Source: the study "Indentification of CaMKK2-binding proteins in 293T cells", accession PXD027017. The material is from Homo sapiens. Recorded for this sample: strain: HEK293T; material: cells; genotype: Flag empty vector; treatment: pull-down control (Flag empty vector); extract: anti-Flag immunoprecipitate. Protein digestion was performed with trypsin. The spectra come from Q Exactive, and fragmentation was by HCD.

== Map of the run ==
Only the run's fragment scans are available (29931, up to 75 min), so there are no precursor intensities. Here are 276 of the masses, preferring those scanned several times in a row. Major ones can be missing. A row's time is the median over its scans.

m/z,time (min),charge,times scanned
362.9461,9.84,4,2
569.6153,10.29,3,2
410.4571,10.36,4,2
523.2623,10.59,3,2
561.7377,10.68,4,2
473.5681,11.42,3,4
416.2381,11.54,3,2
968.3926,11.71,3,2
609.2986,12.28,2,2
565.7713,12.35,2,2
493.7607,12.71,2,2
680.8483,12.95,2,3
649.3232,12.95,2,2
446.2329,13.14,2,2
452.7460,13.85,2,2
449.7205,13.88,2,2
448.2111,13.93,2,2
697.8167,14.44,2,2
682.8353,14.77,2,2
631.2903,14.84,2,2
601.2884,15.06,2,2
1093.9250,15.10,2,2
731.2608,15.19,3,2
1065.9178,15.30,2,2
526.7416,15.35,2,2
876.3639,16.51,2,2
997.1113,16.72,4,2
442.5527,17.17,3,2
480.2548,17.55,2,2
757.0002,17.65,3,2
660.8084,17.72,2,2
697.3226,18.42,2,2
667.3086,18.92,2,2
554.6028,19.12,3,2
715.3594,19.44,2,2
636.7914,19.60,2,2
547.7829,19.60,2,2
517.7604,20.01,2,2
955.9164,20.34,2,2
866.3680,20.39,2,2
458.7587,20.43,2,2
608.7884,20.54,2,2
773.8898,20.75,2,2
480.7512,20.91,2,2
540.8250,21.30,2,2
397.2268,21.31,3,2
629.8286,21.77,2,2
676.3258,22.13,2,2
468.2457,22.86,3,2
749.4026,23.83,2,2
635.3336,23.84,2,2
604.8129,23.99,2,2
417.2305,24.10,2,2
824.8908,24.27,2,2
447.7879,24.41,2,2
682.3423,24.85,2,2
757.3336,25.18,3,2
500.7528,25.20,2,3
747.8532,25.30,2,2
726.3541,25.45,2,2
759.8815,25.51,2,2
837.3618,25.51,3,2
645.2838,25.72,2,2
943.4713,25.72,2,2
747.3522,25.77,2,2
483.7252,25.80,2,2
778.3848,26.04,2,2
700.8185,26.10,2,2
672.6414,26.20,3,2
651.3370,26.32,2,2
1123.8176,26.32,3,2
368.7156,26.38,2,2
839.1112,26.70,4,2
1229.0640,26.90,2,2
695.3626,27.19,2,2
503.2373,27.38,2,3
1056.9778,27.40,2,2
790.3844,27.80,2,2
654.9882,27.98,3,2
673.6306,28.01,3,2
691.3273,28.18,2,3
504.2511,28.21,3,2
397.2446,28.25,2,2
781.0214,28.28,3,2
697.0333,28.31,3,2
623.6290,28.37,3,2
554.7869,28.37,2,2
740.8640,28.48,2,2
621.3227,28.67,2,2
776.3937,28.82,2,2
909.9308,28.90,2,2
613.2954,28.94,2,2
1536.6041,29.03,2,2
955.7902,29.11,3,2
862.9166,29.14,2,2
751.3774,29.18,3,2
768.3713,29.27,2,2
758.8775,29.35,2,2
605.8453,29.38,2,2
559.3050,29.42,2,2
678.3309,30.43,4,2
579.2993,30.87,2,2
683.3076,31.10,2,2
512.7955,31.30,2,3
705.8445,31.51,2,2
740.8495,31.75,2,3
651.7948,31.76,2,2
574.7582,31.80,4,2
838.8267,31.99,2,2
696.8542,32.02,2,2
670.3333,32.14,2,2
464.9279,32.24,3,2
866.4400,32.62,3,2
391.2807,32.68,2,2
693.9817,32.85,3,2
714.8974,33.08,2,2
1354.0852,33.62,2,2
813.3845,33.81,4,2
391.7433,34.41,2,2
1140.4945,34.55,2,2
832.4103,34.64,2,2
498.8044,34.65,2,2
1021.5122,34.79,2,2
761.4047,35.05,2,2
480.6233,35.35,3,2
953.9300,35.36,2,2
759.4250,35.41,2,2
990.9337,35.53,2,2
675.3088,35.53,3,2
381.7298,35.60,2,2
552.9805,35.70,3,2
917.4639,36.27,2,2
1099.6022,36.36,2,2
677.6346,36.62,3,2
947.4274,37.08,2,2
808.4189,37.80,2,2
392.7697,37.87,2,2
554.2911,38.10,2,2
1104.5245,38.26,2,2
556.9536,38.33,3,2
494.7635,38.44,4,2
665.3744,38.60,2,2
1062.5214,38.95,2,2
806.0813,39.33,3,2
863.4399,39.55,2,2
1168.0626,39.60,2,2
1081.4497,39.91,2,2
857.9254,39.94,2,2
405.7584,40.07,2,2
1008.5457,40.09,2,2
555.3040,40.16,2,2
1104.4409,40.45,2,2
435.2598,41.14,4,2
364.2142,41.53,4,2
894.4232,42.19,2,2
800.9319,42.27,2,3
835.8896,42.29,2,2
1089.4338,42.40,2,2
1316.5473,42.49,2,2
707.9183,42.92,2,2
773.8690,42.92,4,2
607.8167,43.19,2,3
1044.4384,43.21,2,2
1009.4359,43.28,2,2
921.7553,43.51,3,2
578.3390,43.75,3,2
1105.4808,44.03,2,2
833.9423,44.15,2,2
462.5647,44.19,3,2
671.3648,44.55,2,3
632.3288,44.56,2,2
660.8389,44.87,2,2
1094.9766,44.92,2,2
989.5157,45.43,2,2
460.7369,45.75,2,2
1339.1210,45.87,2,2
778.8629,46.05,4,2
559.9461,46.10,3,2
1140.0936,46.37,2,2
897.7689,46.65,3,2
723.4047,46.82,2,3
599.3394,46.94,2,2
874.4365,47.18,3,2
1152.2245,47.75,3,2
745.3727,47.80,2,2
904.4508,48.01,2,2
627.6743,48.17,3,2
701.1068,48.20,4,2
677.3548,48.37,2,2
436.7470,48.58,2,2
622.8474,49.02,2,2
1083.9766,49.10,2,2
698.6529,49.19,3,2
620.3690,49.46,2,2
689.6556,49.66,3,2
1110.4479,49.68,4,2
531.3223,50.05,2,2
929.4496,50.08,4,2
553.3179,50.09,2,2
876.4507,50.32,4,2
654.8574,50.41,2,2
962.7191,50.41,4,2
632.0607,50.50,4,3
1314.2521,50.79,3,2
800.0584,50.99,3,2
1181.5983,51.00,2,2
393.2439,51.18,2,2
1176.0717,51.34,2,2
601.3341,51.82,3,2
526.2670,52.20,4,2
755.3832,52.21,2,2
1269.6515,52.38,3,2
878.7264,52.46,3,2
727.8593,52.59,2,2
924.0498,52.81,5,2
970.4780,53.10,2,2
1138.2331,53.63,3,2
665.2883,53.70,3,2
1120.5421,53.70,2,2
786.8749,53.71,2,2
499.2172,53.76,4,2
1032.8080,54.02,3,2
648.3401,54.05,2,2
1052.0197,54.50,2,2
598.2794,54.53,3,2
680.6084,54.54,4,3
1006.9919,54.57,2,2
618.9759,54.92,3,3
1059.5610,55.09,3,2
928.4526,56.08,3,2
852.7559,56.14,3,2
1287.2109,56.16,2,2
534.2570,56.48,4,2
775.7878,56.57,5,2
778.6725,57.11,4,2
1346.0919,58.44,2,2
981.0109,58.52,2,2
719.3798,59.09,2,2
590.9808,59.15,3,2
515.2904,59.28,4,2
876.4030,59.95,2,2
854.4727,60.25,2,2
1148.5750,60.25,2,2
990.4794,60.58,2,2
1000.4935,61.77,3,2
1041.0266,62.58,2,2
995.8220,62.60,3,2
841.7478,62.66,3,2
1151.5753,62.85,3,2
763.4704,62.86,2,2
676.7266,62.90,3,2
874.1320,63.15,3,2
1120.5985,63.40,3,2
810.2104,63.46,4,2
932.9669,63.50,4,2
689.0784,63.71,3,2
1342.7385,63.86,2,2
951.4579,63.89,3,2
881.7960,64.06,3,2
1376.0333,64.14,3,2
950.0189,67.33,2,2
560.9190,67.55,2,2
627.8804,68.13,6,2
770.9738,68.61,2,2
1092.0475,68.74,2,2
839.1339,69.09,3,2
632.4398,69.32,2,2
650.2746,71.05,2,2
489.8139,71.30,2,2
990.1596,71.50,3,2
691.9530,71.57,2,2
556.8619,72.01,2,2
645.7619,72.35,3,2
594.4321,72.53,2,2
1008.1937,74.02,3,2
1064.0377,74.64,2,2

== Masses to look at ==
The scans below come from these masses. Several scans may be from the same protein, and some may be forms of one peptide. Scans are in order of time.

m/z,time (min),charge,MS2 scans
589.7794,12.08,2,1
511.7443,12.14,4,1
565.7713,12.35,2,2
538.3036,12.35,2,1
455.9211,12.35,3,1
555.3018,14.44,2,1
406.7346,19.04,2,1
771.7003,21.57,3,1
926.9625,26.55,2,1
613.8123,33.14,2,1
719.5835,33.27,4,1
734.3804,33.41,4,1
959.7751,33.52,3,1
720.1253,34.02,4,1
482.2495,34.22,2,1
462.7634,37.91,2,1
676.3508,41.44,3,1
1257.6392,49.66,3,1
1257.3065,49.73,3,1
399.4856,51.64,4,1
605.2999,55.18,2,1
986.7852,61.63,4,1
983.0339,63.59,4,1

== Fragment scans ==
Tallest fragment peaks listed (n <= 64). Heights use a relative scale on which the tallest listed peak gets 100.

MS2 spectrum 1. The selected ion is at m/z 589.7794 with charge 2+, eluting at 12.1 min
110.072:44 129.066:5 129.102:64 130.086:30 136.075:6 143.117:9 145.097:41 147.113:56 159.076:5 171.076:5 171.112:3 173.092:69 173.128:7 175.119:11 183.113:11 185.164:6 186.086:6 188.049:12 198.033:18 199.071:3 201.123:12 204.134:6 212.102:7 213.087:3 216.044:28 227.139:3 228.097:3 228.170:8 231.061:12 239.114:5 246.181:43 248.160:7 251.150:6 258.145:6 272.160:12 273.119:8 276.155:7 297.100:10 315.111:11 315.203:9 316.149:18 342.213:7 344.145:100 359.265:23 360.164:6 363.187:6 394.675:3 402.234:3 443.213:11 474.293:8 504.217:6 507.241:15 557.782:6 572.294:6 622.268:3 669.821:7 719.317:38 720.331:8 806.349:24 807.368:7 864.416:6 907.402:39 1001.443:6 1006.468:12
Peak identities:
y1-H2O 129.102
y1-NH3 130.086
a2 145.097
y1 147.113
b2 173.092
y2-H2O 258.145
b3 272.160
y2 276.155
y7++ 360.164
y3 363.187
y8-H2O++ 394.675
y5 507.241
y6 622.268
y7 719.317
y8 806.349
y9 907.402
y10 1006.468
Assignment: TAVTSPDGSSEK
Probability correct: 99%
Source protein: DmX-like protein 1 (DMXL1, Q9Y485)

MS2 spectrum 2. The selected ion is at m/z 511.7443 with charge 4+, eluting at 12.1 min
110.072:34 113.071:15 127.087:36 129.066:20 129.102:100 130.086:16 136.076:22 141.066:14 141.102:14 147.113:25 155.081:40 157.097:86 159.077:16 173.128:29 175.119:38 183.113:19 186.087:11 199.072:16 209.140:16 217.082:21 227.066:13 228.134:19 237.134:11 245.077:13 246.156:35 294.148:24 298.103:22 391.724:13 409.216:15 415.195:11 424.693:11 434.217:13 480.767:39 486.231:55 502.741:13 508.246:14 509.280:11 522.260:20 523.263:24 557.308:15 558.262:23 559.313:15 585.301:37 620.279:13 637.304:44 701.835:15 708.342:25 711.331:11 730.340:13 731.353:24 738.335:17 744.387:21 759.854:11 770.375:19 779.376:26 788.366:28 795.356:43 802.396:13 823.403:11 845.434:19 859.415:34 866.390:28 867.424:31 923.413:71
Peak identities:
immonium H 110.072
y1 175.119
b2-NH3 183.113
y2 246.156
y10++ 508.246
y17+++ 558.262
y14++ 711.331
y15++ 759.854
Assignment: KAD[Carbamidomethyl]GPPGPHDGGDRPSAEAR
Probability correct: 10%
Could also be: KADGPPGPH[Carbamidomethyl]DGGDRPSAEAR (confidence 10%); KADGPPGPHDGGDRPSAE[Carbamidomethyl]AR (confidence 5%)
The peaks do not settle the modification site.
Source protein: TBC1 domain family member 10B (TBC1D10B, Q4KMP7), if the peptide is right

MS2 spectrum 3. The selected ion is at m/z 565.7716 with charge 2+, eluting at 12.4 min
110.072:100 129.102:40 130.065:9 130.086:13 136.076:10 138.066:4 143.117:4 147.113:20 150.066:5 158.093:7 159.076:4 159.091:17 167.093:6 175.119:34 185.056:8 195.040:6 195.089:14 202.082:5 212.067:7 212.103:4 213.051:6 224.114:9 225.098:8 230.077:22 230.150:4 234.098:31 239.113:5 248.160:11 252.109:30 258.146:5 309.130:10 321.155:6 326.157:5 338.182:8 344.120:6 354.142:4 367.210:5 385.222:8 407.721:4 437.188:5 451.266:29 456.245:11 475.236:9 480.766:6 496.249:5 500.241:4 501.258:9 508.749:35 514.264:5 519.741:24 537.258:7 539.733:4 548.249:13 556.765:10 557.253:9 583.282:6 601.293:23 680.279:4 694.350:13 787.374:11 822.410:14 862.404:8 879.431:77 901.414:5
Peak identities:
immonium H 110.072
immonium Y 136.076
y1-NH3 158.093
internal-GH-CO 167.093
y1 175.119
internal-GH 195.089
a3 224.114
b3-H2O 234.098
b3 252.109
b4 309.130
y2-NH3 321.155
y2 338.182
b5 437.188
y3 451.266
y8-NH3++ 500.241
y8++ 508.749
y9++ 537.258
parent-H2O++ 556.765
parent-NH3++ 557.253
b7 680.279
y5 694.350
y6 822.410
y7-NH3 862.404
y7 879.431
Assignment: GGHGQQDLYR
Probability correct: 99%
Source protein: TBC1 domain family member 10B (TBC1D10B, Q4KMP7)

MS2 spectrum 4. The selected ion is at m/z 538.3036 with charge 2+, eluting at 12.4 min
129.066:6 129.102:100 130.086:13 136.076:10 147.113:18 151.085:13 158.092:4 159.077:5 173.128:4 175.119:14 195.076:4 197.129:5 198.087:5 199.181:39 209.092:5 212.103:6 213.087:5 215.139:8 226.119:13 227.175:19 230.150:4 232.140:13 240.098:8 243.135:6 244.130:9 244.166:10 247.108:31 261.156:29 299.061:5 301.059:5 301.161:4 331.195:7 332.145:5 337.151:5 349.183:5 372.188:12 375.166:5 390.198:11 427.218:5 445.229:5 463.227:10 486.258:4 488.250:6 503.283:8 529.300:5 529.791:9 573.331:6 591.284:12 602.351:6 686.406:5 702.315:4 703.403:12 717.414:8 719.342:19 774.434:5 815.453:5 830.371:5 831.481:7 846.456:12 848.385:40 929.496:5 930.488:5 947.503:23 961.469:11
Peak identities:
y1-H2O 129.102
y1-NH3 130.086
y1 147.113
b2 230.150
y6-NH3++ 301.161
a3 331.195
parent-H2O++ 529.300
parent-NH3++ 529.791
y7 717.414
y8 846.456
b9 929.496
y9 947.503
Assignment: KTEVVADSVK
Probability correct: 90%
Source protein: Isoform 8 of Dystonin (DST, Q03001-13)

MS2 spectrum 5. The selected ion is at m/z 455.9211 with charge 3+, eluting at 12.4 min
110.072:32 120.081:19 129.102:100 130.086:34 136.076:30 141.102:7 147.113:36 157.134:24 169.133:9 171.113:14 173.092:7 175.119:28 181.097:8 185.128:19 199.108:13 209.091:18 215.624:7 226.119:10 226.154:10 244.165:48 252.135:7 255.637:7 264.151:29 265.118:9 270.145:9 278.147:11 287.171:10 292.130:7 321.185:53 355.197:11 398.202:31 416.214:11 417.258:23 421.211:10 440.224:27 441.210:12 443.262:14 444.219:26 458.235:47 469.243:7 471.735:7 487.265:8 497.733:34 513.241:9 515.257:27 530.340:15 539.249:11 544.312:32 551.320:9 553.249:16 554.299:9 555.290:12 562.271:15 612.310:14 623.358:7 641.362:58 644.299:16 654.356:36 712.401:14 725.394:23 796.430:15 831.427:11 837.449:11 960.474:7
Peak identities:
b2-H2O++ 120.081
y1-H2O 129.102
y1-NH3 130.086
y1 147.113
y2-H2O 226.154
y2 244.165
internal-APT-H2O 252.135
internal-APT 270.145
b5++ 278.147
y6++ 321.185
y3-NH3 355.197
internal-NSPV 398.202
b4-H2O 440.224
b4-NH3 441.210
y4 443.262
b4 458.235
y5 544.312
b5 555.290
y6 641.362
b6 654.356
y7 712.401
b7 725.394
Assignment: KQNSPVAPTAQPK
Probability correct: 99%
Source protein: Coiled-coil and C2 domain-containing protein 1A (CC2D1A, Q6P1N0)

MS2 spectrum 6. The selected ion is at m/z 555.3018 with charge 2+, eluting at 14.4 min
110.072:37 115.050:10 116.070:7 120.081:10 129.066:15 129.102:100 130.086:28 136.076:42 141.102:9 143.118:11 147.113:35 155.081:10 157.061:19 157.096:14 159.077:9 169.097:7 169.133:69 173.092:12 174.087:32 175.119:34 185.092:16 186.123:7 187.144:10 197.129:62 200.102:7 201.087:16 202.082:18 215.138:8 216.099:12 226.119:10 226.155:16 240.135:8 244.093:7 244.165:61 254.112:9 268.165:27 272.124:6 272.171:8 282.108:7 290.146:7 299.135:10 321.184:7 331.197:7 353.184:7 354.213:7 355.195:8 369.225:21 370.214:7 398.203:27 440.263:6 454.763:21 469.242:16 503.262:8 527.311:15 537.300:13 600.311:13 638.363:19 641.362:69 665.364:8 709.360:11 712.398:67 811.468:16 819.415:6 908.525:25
Relative to scan 5, the neutral mass is about 256.15 Da lighter. The peaks in common include that scan's y1, y2, y6, y6++ and y7. Shifted by that mass: scan 5's b4 to 202.082 (b2 here), b5 to 299.135 (b3 here), b6 to 398.203 (b4 here), b7 to 469.242 (b5 here).
Peak identities:
y1-H2O 129.102
y1-NH3 130.086
y1 147.113
a2 174.087
b2 202.082
y2-H2O 226.155
y2 244.165
internal-PVA 268.165
b3-NH3 282.108
b3 299.135
y6++ 321.184
y3-H2O 354.213
y3-NH3 355.195
b4 398.203
y9++ 454.763
b5 469.242
internal-PVAPTA 537.300
y6 641.362
y7 712.398
y8 811.468
y9 908.525
Assignment: NSPVAPTAQPK
Probability correct: 99%
Source protein: Coiled-coil and C2 domain-containing protein 1A (CC2D1A, Q6P1N0)

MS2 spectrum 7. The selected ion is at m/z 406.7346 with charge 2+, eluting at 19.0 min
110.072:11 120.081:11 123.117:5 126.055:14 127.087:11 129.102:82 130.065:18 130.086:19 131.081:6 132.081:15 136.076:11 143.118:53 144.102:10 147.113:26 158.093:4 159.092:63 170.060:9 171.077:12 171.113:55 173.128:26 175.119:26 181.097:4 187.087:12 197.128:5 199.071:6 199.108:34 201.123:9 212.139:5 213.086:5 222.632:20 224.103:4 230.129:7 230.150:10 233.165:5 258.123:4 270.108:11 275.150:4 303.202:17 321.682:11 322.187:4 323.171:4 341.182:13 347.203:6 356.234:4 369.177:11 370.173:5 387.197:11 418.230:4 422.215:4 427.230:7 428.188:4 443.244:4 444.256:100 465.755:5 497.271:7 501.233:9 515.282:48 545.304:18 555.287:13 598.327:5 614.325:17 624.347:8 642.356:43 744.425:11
Peak identities:
a2 143.118
y1-NH3 158.093
b2 171.113
y1 175.119
y4++ 222.632
y6++ 321.682
y3 347.203
y4-NH3 427.230
y4 444.256
y5 545.304
y6-H2O 624.347
y6 642.356
Assignment: GLPTPTAR
Probability correct: 99%
Source protein: Coiled-coil and C2 domain-containing protein 1A (CC2D1A, Q6P1N0)
Likely interfering peptide: ESAWTKPDGVK [z=3] - y1 147.113, y3 303.202, y4 418.230, y5 515.282, y7 744.425

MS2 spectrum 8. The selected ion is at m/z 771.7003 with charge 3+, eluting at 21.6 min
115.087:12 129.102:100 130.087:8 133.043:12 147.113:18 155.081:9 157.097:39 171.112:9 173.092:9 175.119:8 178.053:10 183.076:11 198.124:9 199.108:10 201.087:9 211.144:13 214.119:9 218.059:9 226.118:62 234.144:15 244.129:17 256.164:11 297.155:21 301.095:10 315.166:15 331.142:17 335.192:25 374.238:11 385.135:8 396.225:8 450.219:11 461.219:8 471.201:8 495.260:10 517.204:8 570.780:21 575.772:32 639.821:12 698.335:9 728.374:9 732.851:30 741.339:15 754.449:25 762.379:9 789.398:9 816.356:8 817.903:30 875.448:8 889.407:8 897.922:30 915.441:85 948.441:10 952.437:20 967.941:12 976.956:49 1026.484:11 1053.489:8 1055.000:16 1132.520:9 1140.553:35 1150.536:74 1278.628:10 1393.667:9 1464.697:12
Peak identities:
a2 129.102
y1-NH3 130.087
immonium C(cam) 133.043
y1 147.113
b2 157.097
internal-GVG 214.119
y2 234.144
b3 256.164
internal-ADK 315.166
internal-C[Carbamidomethyl]GI 331.142
y3 335.192
b5-H2O 396.225
y4 450.219
y6 741.339
y8-H2O 952.437
Assignment: VGVGTC[Carbamidomethyl]GIADKPM[Carbamidomethyl]TQYQDTSK
Probability correct: 15%
Could also be: VGVGTC[Carbamidomethyl]GIADK[Carbamidomethyl]PMTQYQDTSK (confidence 10%); VGVGTC[Carbamidomethyl]GIAD[Carbamidomethyl]KPMTQYQDTSK (confidence 10%)
The peaks do not settle the modification site.
Source protein: Survival of motor neuron-related-splicing factor 30 (SMNDC1, O75940), if the peptide is right

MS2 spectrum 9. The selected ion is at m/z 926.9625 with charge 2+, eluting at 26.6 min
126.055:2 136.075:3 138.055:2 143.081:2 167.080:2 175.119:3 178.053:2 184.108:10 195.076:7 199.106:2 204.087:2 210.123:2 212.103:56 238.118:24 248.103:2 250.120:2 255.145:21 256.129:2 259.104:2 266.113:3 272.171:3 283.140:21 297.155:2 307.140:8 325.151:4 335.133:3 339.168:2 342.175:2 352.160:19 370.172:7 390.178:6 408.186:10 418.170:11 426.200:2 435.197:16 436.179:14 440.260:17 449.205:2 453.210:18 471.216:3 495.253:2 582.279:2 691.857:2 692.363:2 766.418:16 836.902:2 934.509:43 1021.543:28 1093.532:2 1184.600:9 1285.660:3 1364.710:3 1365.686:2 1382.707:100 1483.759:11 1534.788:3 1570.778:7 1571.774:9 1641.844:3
Peak identities:
immonium Y 136.075
y1 175.119
a2 184.108
internal-TP 199.106
b2 212.103
internal-PAS-H2O 238.118
a3 255.145
internal-PAS 256.129
y2 272.171
b3 283.140
internal-QPA 297.155
a4 342.175
b4-H2O 352.160
b4 370.172
y4 440.260
internal-PTYS 449.205
b5-H2O 453.210
b5 471.216
internal-PAPTQ 495.253
y13++ 691.857
y13++ isotope 692.363
y7 766.418
y9 934.509
y10 1021.543
y11 1184.600
y12 1285.660
y13-H2O 1364.710
y13-NH3 1365.686
y13 1382.707
y14 1483.759
y15 1570.778
y15 isotope 1571.774
y16 1641.844
Assignment: [Carbamidomethyl]-GPASTPTYSPAPTQPAPR
Probability correct: 65%
Source protein: Coiled-coil and C2 domain-containing protein 1A (CC2D1A, Q6P1N0), if the peptide is right

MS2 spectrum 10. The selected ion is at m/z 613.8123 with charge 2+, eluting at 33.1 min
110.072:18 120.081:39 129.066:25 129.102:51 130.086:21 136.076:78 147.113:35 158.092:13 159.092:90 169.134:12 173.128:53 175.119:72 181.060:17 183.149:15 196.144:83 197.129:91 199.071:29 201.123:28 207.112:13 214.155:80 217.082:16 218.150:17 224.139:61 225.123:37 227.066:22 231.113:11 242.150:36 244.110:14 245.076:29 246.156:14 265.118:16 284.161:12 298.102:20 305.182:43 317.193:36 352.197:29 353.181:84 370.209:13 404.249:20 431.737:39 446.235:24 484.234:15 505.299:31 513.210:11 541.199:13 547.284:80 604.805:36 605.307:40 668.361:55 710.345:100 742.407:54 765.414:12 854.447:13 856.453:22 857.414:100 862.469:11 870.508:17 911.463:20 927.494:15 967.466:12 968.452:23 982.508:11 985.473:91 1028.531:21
Peak identities:
immonium F 120.081
immonium Y 136.076
y1-NH3 158.092
y1 175.119
a2 214.155
b2-H2O 224.139
b2-NH3 225.123
b2 242.150
y2 246.156
internal-YT 265.118
y3 317.193
b3-H2O 352.197
b3-NH3 353.181
b3 370.209
y4 446.235
y8-H2O++ 484.234
y5 547.284
parent-H2O++ 604.805
parent-H2O++ isotope 605.307
y6 710.345
y7 857.414
y8-H2O 967.466
y8-NH3 968.452
y8 985.473
Assignment: QLQFYTEAAR
Probability correct: 99%
Source protein: Coiled-coil and C2 domain-containing protein 1A (CC2D1A, Q6P1N0)

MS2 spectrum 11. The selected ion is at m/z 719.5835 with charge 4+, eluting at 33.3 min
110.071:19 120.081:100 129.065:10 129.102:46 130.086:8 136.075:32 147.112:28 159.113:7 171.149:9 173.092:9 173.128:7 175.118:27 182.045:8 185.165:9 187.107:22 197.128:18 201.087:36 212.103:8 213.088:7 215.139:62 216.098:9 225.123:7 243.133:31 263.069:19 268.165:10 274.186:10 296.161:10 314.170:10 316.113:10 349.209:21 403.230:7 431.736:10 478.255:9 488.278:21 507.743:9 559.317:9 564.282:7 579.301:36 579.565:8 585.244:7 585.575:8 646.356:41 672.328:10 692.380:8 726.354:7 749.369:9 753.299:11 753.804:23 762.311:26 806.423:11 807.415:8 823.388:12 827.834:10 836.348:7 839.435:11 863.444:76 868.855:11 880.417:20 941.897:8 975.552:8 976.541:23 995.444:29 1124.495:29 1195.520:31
Peak identities:
immonium H 110.071
immonium F 120.081
y1-H2O 129.102
y1-NH3 130.086
y1 147.112
y3 349.209
y4 478.255
y5 579.301
y6 692.380
b12-H2O++ 753.299
b12-NH3++ 753.804
b12++ 762.311
y7 806.423
y8 863.444
b15-NH3++ 941.897
y9 976.541
Assignment: QQHEM[Oxidation]C[Carbamidomethyl]LNHSNQFTQLGNITETTK
Probability correct: 90%
Source protein: Coiled-coil and C2 domain-containing protein 1A (CC2D1A, Q6P1N0)

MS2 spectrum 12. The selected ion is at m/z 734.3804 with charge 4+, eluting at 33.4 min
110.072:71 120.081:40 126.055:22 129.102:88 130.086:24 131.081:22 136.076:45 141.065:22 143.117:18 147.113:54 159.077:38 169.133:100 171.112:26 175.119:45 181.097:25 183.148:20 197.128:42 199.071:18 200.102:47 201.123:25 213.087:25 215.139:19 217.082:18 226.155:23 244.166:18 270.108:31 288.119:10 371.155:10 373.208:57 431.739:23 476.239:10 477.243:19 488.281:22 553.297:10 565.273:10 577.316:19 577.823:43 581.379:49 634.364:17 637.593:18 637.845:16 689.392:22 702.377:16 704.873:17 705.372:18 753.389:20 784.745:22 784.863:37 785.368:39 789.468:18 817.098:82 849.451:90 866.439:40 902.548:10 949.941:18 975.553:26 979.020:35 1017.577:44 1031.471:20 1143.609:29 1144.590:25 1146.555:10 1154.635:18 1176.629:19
Peak identities:
immonium H 110.072
a2 131.081
b2-H2O 141.065
b2 159.077
y1 175.119
b3-H2O 270.108
b3 288.119
b4-H2O 371.155
y13++ 753.389
y21+++ 784.745
y22+++ 817.098
y23+++ 849.451
y15++ 866.439
y17++ 979.020
y10 1143.609
y21++ 1176.629
Assignment: ASETPPPVAQPKPEAPH[Carbamidomethyl]PGLETTLQER
Probability correct: 35%
Source protein: Coiled-coil and C2 domain-containing protein 1A (CC2D1A, Q6P1N0), if the peptide is right

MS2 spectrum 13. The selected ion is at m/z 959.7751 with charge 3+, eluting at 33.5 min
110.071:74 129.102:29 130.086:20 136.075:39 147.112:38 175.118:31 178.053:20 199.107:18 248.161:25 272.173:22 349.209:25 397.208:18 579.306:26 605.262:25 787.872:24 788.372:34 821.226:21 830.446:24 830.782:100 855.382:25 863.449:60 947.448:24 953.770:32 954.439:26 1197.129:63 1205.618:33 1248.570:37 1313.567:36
Peak identities:
immonium H 110.071
y1-H2O 129.102
y1-NH3 130.086
y1 147.112
y2 248.161
y3 349.209
y5 579.306
y8 863.449
y11 1205.618
Assignment: QQHEM[Oxidation]C[Carbamidomethyl]LNHSNQFTQLGNITETTK via the M+2 peak
Probability correct: 60%
Could also be: QQHEM[Oxidation]C[Carbamidomethyl]LNHSN[Deamidated]QFTQLGNITETTK via the M+1 peak (confidence 10%); QQHEM[Oxidation]C[Carbamidomethyl]LN[Deamidated]HSNQFTQLGNITETTK via the M+1 peak (confidence 10%)
Deamidation and a 13C precursor both add about 1 Da.
Source protein: Coiled-coil and C2 domain-containing protein 1A (CC2D1A, Q6P1N0), if the peptide is right

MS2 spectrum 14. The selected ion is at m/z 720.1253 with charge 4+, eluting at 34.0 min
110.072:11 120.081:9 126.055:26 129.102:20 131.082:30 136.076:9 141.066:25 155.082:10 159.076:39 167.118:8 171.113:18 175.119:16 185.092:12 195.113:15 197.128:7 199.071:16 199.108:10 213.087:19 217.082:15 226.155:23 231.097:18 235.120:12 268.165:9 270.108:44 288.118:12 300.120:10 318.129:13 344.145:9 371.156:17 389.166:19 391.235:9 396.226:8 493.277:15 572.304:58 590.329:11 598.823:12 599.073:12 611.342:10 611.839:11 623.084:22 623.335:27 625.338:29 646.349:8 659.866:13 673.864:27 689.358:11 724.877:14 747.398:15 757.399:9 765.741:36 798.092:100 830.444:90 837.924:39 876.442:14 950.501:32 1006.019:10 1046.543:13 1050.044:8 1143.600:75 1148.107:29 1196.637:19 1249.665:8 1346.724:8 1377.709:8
Peak identities:
immonium H 110.072
a2 131.082
b2-H2O 141.066
internal-PG 155.082
b2 159.076
internal-PP-CO 167.118
internal-VA 171.113
y1 175.119
internal-PP 195.113
internal-PV 197.128
internal-SE-H2O 199.071
internal-TP 199.108
internal-ET-H2O 213.087
internal-SE 217.082
internal-PK 226.155
internal-ET 231.097
internal-PH 235.120
internal-PVA 268.165
b3-H2O 270.108
b3 288.118
internal-SET-H2O 300.120
internal-SET 318.129
b4-H2O 371.156
b4 389.166
internal-PPPV 391.235
internal-PVAQ 396.226
internal-PPVAQ 493.277
y10++ 572.304
internal-PPPVAQ 590.329
y5 646.349
y12++ 689.358
y13++ 724.877
y6 747.398
y21+++ 765.741
y22+++ 798.092
y23+++ 830.444
y15++ 837.924
y7 876.442
y17++ 950.501
y18-NH3++ 1006.019
y9 1046.543
y19++ 1050.044
y10 1143.600
y21++ 1148.107
y22++ 1196.637
y12 1377.709
Assignment: ASETPPPVAQPKPEAPHPGLETTLQER
Probability correct: 99%
Source protein: Coiled-coil and C2 domain-containing protein 1A (CC2D1A, Q6P1N0)

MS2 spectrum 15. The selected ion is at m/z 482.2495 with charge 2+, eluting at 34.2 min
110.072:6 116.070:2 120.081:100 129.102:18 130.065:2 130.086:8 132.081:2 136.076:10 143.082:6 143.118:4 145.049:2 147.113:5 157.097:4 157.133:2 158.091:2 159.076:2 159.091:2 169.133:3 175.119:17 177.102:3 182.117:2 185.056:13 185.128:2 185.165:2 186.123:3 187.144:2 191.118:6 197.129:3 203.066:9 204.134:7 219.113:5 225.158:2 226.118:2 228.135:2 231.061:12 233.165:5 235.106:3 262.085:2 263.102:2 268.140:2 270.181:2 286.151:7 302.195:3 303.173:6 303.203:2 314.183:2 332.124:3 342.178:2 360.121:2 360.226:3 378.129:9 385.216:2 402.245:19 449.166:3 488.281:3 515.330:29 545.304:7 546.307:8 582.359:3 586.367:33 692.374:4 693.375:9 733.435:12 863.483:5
Peak identities:
immonium F 120.081
internal-AL-CO 157.133
y1-NH3 158.091
y1 175.119
internal-AL 185.128
internal-FA-CO 191.118
a2 203.066
internal-FA 219.113
internal-VQ 228.135
b2 231.061
internal-DF-CO 235.106
internal-DF 263.102
y2-NH3 286.151
b3-H2O 360.121
b3 378.129
y3-NH3 385.216
y3 402.245
b4 449.166
y4 515.330
y5 586.367
y6 733.435
Assignment: DDFALVQR
Probability correct: 99%
Source protein: Coiled-coil and C2 domain-containing protein 1A (CC2D1A, Q6P1N0)

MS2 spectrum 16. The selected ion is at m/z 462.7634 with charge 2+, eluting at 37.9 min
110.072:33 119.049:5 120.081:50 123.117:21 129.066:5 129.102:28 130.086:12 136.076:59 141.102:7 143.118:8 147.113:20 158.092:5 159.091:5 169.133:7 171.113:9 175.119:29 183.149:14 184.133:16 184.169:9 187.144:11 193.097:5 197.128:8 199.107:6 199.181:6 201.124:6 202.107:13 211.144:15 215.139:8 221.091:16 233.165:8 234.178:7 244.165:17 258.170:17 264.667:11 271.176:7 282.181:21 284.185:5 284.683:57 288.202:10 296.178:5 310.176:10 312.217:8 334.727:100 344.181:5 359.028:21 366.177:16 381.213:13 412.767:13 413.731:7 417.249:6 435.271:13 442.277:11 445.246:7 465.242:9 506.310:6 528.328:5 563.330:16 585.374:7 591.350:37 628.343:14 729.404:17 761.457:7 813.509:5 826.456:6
Peak identities:
y1-H2O 129.102
y1-NH3 130.086
immonium Y 136.076
y1 147.113
a2 193.097
b2 221.091
y5++ 296.178
y2 310.176
y3 381.213
y5 591.350
y7 761.457
Assignment: YGIPLAYK
Probability correct: 99%
Source protein: Serine/threonine-protein kinase Nek1 (NEK1, Q96PY6)

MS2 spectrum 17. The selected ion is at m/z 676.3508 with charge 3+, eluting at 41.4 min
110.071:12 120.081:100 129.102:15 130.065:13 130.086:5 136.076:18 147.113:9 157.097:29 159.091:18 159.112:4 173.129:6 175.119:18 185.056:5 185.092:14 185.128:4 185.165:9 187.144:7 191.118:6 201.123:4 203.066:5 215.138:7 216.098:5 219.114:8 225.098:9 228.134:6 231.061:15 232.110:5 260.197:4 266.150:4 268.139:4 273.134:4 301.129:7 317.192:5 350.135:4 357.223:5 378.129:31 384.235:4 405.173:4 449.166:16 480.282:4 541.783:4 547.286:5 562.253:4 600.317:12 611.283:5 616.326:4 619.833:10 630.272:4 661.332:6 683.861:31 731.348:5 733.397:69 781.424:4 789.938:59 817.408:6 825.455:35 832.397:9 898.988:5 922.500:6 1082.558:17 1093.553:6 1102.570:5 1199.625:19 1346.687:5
Relative to scan 15, the neutral mass is about 1063.55 Da heavier. Shared peaks include scan 15's b2, b3, b4 and y1.
Peak identities:
immonium F 120.081
internal-LS-CO 173.129
y1 175.119
internal-AL 185.128
internal-FA-CO 191.118
internal-LS 201.123
a2 203.066
internal-SQ 216.098
internal-FA 219.114
internal-VQ 228.134
b2 231.061
y3 317.192
a3 350.135
b3 378.129
internal-VQR 384.235
b4 449.166
y11++ 541.783
b5 562.253
y12++ 619.833
b13++ 683.861
y14++ 733.397
y15-NH3++ 781.424
y15++ 789.938
y16++ 825.455
y17++ 898.988
y11 1082.558
Assignment: DDFALVQRPGPGLSQEAAR
Probability correct: 99%
Source protein: Coiled-coil and C2 domain-containing protein 1A (CC2D1A, Q6P1N0)

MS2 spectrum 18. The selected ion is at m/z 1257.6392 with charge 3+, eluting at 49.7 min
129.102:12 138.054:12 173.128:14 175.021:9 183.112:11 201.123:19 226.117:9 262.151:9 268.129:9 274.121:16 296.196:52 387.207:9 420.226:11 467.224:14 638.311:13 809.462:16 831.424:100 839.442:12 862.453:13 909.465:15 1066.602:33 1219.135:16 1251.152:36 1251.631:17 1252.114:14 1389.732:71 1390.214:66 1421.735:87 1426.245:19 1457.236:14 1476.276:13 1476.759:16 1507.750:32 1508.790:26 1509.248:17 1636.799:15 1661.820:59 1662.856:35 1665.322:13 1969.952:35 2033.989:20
Peak identities:
a2 173.128
b2-H2O 183.112
b2 201.123
internal-PQ 226.117
y2 262.151
b3-H2O 296.196
y16++ 831.424
b10-H2O 909.465
y10 1066.602
b14-H2O 1251.631
y29++ 1457.236
y30++ 1507.750
y19 2033.989
Assignment: VTLEGPSATAPASSPGLAKPQM[Oxidation]PPGPC[Carbamidomethyl]SPGPLAQLQSR via the M+2 peak
Probability correct: 60%
Source protein: Coiled-coil and C2 domain-containing protein 1A (CC2D1A, Q6P1N0), if the peptide is right

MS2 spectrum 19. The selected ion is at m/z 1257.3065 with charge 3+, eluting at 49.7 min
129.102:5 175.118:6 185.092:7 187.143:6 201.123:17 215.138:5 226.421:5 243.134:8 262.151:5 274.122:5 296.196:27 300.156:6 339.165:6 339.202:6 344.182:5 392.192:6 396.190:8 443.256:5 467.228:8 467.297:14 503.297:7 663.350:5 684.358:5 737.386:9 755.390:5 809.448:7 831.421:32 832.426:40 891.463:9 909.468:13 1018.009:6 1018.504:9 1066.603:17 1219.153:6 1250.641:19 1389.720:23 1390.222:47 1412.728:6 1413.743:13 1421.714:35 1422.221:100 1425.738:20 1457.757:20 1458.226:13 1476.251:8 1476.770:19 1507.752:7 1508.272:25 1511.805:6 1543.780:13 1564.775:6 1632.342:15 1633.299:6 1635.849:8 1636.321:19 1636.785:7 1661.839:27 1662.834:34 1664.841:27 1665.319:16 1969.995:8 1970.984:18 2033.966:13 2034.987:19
Peak identities:
y1 175.118
b2 201.123
y2 262.151
b3-H2O 296.196
internal-LEG 300.156
internal-SPGP 339.165
internal-PGLA 339.202
internal-TLE 344.182
b4 443.256
internal-PGLAK 467.297
y4 503.297
b7 684.358
b8-H2O 737.386
b8 755.390
y16++ 831.421
b10-H2O 909.468
y19++ 1018.009
y19++ isotope 1018.504
y10 1066.603
y28-CH4SO++ 1390.222
y28++ 1422.221
y29-CH4SO++ 1425.738
y29++ 1457.757
y30-CH4SO++ 1476.251
y30++ 1508.272
y31++ 1543.780
y15 1564.775
y16 1661.839
y16 isotope 1662.834
y19-CH4SO 1970.984
y19 2034.987
Assignment: VTLEGPSATAPASSPGLAKPQ[Deamidated]M[Oxidation]PPGPC[Carbamidomethyl]SPGPLAQLQSR
Probability correct: 60%
Could also be: VTLEGPSATAPASSPGLAKPQM[Oxidation]PPGPC[Carbamidomethyl]SPGPLAQLQSR via the M+1 peak (confidence 15%)
Deamidation and a 13C precursor both add about 1 Da.
Source protein: Coiled-coil and C2 domain-containing protein 1A (CC2D1A, Q6P1N0), if the peptide is right

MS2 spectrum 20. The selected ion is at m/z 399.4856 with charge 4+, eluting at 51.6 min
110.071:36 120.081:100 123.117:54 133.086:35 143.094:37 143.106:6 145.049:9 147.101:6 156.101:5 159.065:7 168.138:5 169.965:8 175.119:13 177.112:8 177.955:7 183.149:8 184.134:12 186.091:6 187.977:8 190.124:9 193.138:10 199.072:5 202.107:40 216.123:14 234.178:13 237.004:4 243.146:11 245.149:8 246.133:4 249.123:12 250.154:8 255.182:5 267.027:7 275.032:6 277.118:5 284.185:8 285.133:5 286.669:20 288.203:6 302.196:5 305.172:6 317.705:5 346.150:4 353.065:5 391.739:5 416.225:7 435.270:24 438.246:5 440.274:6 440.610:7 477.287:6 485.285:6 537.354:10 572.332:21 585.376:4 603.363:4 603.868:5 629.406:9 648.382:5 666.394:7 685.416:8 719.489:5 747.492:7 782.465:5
Peak identities:
immonium H 110.071
immonium F 120.081
y1 175.119
a2 249.123
b2 277.118
y4++ 286.669
y2 288.203
y6++ 391.739
y3 435.270
y11+++ 440.274
y11+++ isotope 440.610
y4 572.332
y10++ 603.363
y10++ isotope 603.868
y5 685.416
y6 782.465
Assignment: FELGRPLPLHFLR
Probability correct: 99%
Source protein: G2/mitotic-specific cyclin-B2 (CCNB2, O95067)

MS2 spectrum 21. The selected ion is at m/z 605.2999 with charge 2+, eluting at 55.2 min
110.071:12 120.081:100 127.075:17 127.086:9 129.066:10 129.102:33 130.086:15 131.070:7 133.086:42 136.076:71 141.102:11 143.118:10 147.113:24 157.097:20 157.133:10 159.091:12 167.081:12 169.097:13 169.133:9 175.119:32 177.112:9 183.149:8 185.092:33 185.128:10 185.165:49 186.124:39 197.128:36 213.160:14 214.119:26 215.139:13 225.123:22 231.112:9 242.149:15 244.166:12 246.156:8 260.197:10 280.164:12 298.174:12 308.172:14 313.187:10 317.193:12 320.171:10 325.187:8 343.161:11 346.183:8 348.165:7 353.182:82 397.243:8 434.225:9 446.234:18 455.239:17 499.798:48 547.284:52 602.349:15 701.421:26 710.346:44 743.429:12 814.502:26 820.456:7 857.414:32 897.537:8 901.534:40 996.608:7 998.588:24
Against scan 10, this peptide measures about 17.02 Da lighter. Shared peaks include scan 10's y1, y2, y3, y4, y5, y6 and y7. Moved by the same mass: scan 10's b2 to 225.123, b3 to 353.182.
Peak identities:
immonium F 120.081
immonium Y 136.076
y1 175.119
a2 197.128
b2 225.123
y2 246.156
y3 317.193
a3 325.187
b3 353.182
y4 446.234
y5 547.284
y6 710.346
y7 857.414
Assignment: [Gln->pyro-Glu]-QLQFYTEAAR
Probability correct: 99%
Source protein: Coiled-coil and C2 domain-containing protein 1A (CC2D1A, Q6P1N0)

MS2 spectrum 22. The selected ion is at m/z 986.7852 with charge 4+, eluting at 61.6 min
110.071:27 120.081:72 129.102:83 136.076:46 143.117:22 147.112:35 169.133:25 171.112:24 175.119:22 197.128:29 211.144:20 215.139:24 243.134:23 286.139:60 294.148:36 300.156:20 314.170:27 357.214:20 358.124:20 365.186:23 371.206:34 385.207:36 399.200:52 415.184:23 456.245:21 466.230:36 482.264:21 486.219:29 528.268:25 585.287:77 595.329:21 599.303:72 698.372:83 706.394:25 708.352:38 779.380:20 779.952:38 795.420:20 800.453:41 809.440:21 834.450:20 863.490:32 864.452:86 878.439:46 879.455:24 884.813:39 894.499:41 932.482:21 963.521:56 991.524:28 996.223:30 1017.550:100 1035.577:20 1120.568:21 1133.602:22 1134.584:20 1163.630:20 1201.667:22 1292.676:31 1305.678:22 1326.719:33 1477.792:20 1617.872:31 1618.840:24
Peak identities:
immonium F 120.081
y1-H2O 129.102
a2 143.117
y1 147.112
internal-PV-CO 169.133
b2 171.112
internal-PV 197.128
internal-LP 211.144
internal-EL-CO 215.139
internal-EL 243.134
b3 286.139
y2 294.148
internal-VAE 300.156
internal-VDV 314.170
a4 357.214
y3 365.186
b4 385.207
internal-PPGF 399.200
internal-DVAE 415.184
b5 456.245
y4 466.230
y9++ 482.264
b6 585.287
b7 698.372
y6 708.352
b8 795.420
y8-CH4SO 800.453
y15++ 809.440
y8 864.452
y25+++ 884.813
b9 894.499
y9 963.521
y29+++ 1017.550
y11 1163.630
b13 1292.676
y25++ 1326.719
y15 1617.872
Assignment: AVDVAELPVPPGFPPIQGLEATKPTQQSLVGVLETAM[Oxidation]K
Probability correct: 90%
Source protein: Coiled-coil and C2 domain-containing protein 1A (CC2D1A, Q6P1N0)

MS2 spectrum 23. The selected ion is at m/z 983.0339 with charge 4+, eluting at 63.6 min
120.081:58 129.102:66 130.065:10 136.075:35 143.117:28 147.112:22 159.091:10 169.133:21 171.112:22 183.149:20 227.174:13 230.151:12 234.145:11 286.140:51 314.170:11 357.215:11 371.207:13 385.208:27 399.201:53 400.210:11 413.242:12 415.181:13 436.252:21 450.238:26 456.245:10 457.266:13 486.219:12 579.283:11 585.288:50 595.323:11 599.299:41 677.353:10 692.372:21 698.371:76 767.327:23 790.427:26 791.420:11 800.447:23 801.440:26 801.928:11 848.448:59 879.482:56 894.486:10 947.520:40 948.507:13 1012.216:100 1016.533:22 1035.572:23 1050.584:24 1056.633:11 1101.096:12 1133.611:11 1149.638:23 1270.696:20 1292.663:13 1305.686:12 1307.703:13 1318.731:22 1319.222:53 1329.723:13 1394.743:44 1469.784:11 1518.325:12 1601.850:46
Peak identities:
immonium F 120.081
y1-H2O 129.102
a2 143.117
y1 147.112
b2 171.112
internal-TK 230.151
b3 286.140
internal-VDV 314.170
a4 357.215
b4 385.208
internal-PPGF 399.201
internal-VAEL 413.242
internal-DVAE 415.181
internal-PPIQ 436.252
y4 450.238
b5 456.245
y5 579.283
b6 585.288
internal-PVPPGF 595.323
y6 692.372
b7 698.371
y7 791.420
y15++ 801.440
y8 848.448
y25+++ 879.482
b9 894.486
y9 947.520
y29+++ 1012.216
y21++ 1101.096
b13 1292.663
y25++ 1318.731
y25++ isotope 1319.222
y15 1601.850
Assignment: AVDVAELPVPPGFPPIQGLEATKPTQQSLVGVLETAMK via the M+1 peak
Probability correct: 35%
Could also be: AVDVAELPVPPGFPPIQ[Deamidated]GLEATKPTQQSLVGVLETAMK (confidence 35%); AVDVAELPVPPGFPPIQGLEATKPTQ[Deamidated]QSLVGVLETAMK (confidence 5%)
Source protein: Coiled-coil and C2 domain-containing protein 1A (CC2D1A, Q6P1N0), if the peptide is right

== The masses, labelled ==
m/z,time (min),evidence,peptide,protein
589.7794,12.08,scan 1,TAVTSPDGSSEK,DMXL1
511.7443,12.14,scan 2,KAD[Carbamidomethyl]GPPGPHDGGDRPSAEAR (only a guess),"TBC1D10B, if the peptide is right"
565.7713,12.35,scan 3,GGHGQQDLYR,TBC1D10B
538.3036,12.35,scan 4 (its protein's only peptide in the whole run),KTEVVADSVK,DST (rests on one peptide)
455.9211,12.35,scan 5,KQNSPVAPTAQPK,CC2D1A
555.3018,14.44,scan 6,NSPVAPTAQPK,CC2D1A
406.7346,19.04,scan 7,GLPTPTAR,CC2D1A
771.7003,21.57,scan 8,VGVGTC[Carbamidomethyl]GIADKPM[Carbamidomethyl]TQYQDTSK (only a guess),"SMNDC1, if the peptide is right"
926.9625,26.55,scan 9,[Carbamidomethyl]-GPASTPTYSPAPTQPAPR (uncertain),"CC2D1A, if the peptide is right"
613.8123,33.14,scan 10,QLQFYTEAAR,CC2D1A
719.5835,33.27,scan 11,QQHEM[Oxidation]C[Carbamidomethyl]LNHSNQFTQLGNITETTK,CC2D1A
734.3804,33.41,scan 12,ASETPPPVAQPKPEAPH[Carbamidomethyl]PGLETTLQER (only a guess),"CC2D1A, if the peptide is right"
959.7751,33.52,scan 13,QQHEM[Oxidation]C[Carbamidomethyl]LNHSNQFTQLGNITETTK via the M+2 peak (uncertain),"CC2D1A, if the peptide is right"
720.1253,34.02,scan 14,ASETPPPVAQPKPEAPHPGLETTLQER,CC2D1A
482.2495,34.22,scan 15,DDFALVQR,CC2D1A
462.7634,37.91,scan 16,YGIPLAYK,NEK1
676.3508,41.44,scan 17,DDFALVQRPGPGLSQEAAR,CC2D1A
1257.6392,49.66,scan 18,VTLEGPSATAPASSPGLAKPQM[Oxidation]PPGPC[Carbamidomethyl]SPGPLAQLQSR via the M+2 peak (uncertain),"CC2D1A, if the peptide is right"
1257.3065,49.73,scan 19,VTLEGPSATAPASSPGLAKPQ[Deamidated]M[Oxidation]PPGPC[Carbamidomethyl]SPGPLAQLQSR (uncertain),"CC2D1A, if the peptide is right"
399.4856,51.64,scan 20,FELGRPLPLHFLR,CCNB2
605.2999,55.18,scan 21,[Gln->pyro-Glu]-QLQFYTEAAR,CC2D1A
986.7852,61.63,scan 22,AVDVAELPVPPGFPPIQGLEATKPTQQSLVGVLETAM[Oxidation]K,CC2D1A
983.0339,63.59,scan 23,AVDVAELPVPPGFPPIQGLEATKPTQQSLVGVLETAMK via the M+1 peak (only a guess),"CC2D1A, if the peptide is right"

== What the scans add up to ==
- Scans 5, 6, 7, 10, 11, 14, 15, 17, 21 and 22: 9 peptides of Coiled-coil and C2 domain-containing protein 1A (CC2D1A, Q6P1N0). These scans cover residues 117-143, 397-434, 452-464, 556-574, 585-608, 630-637 and 912-921 of its 951 residues. Scans 9, 12, 13, 18, 19 and 23 may belong here too.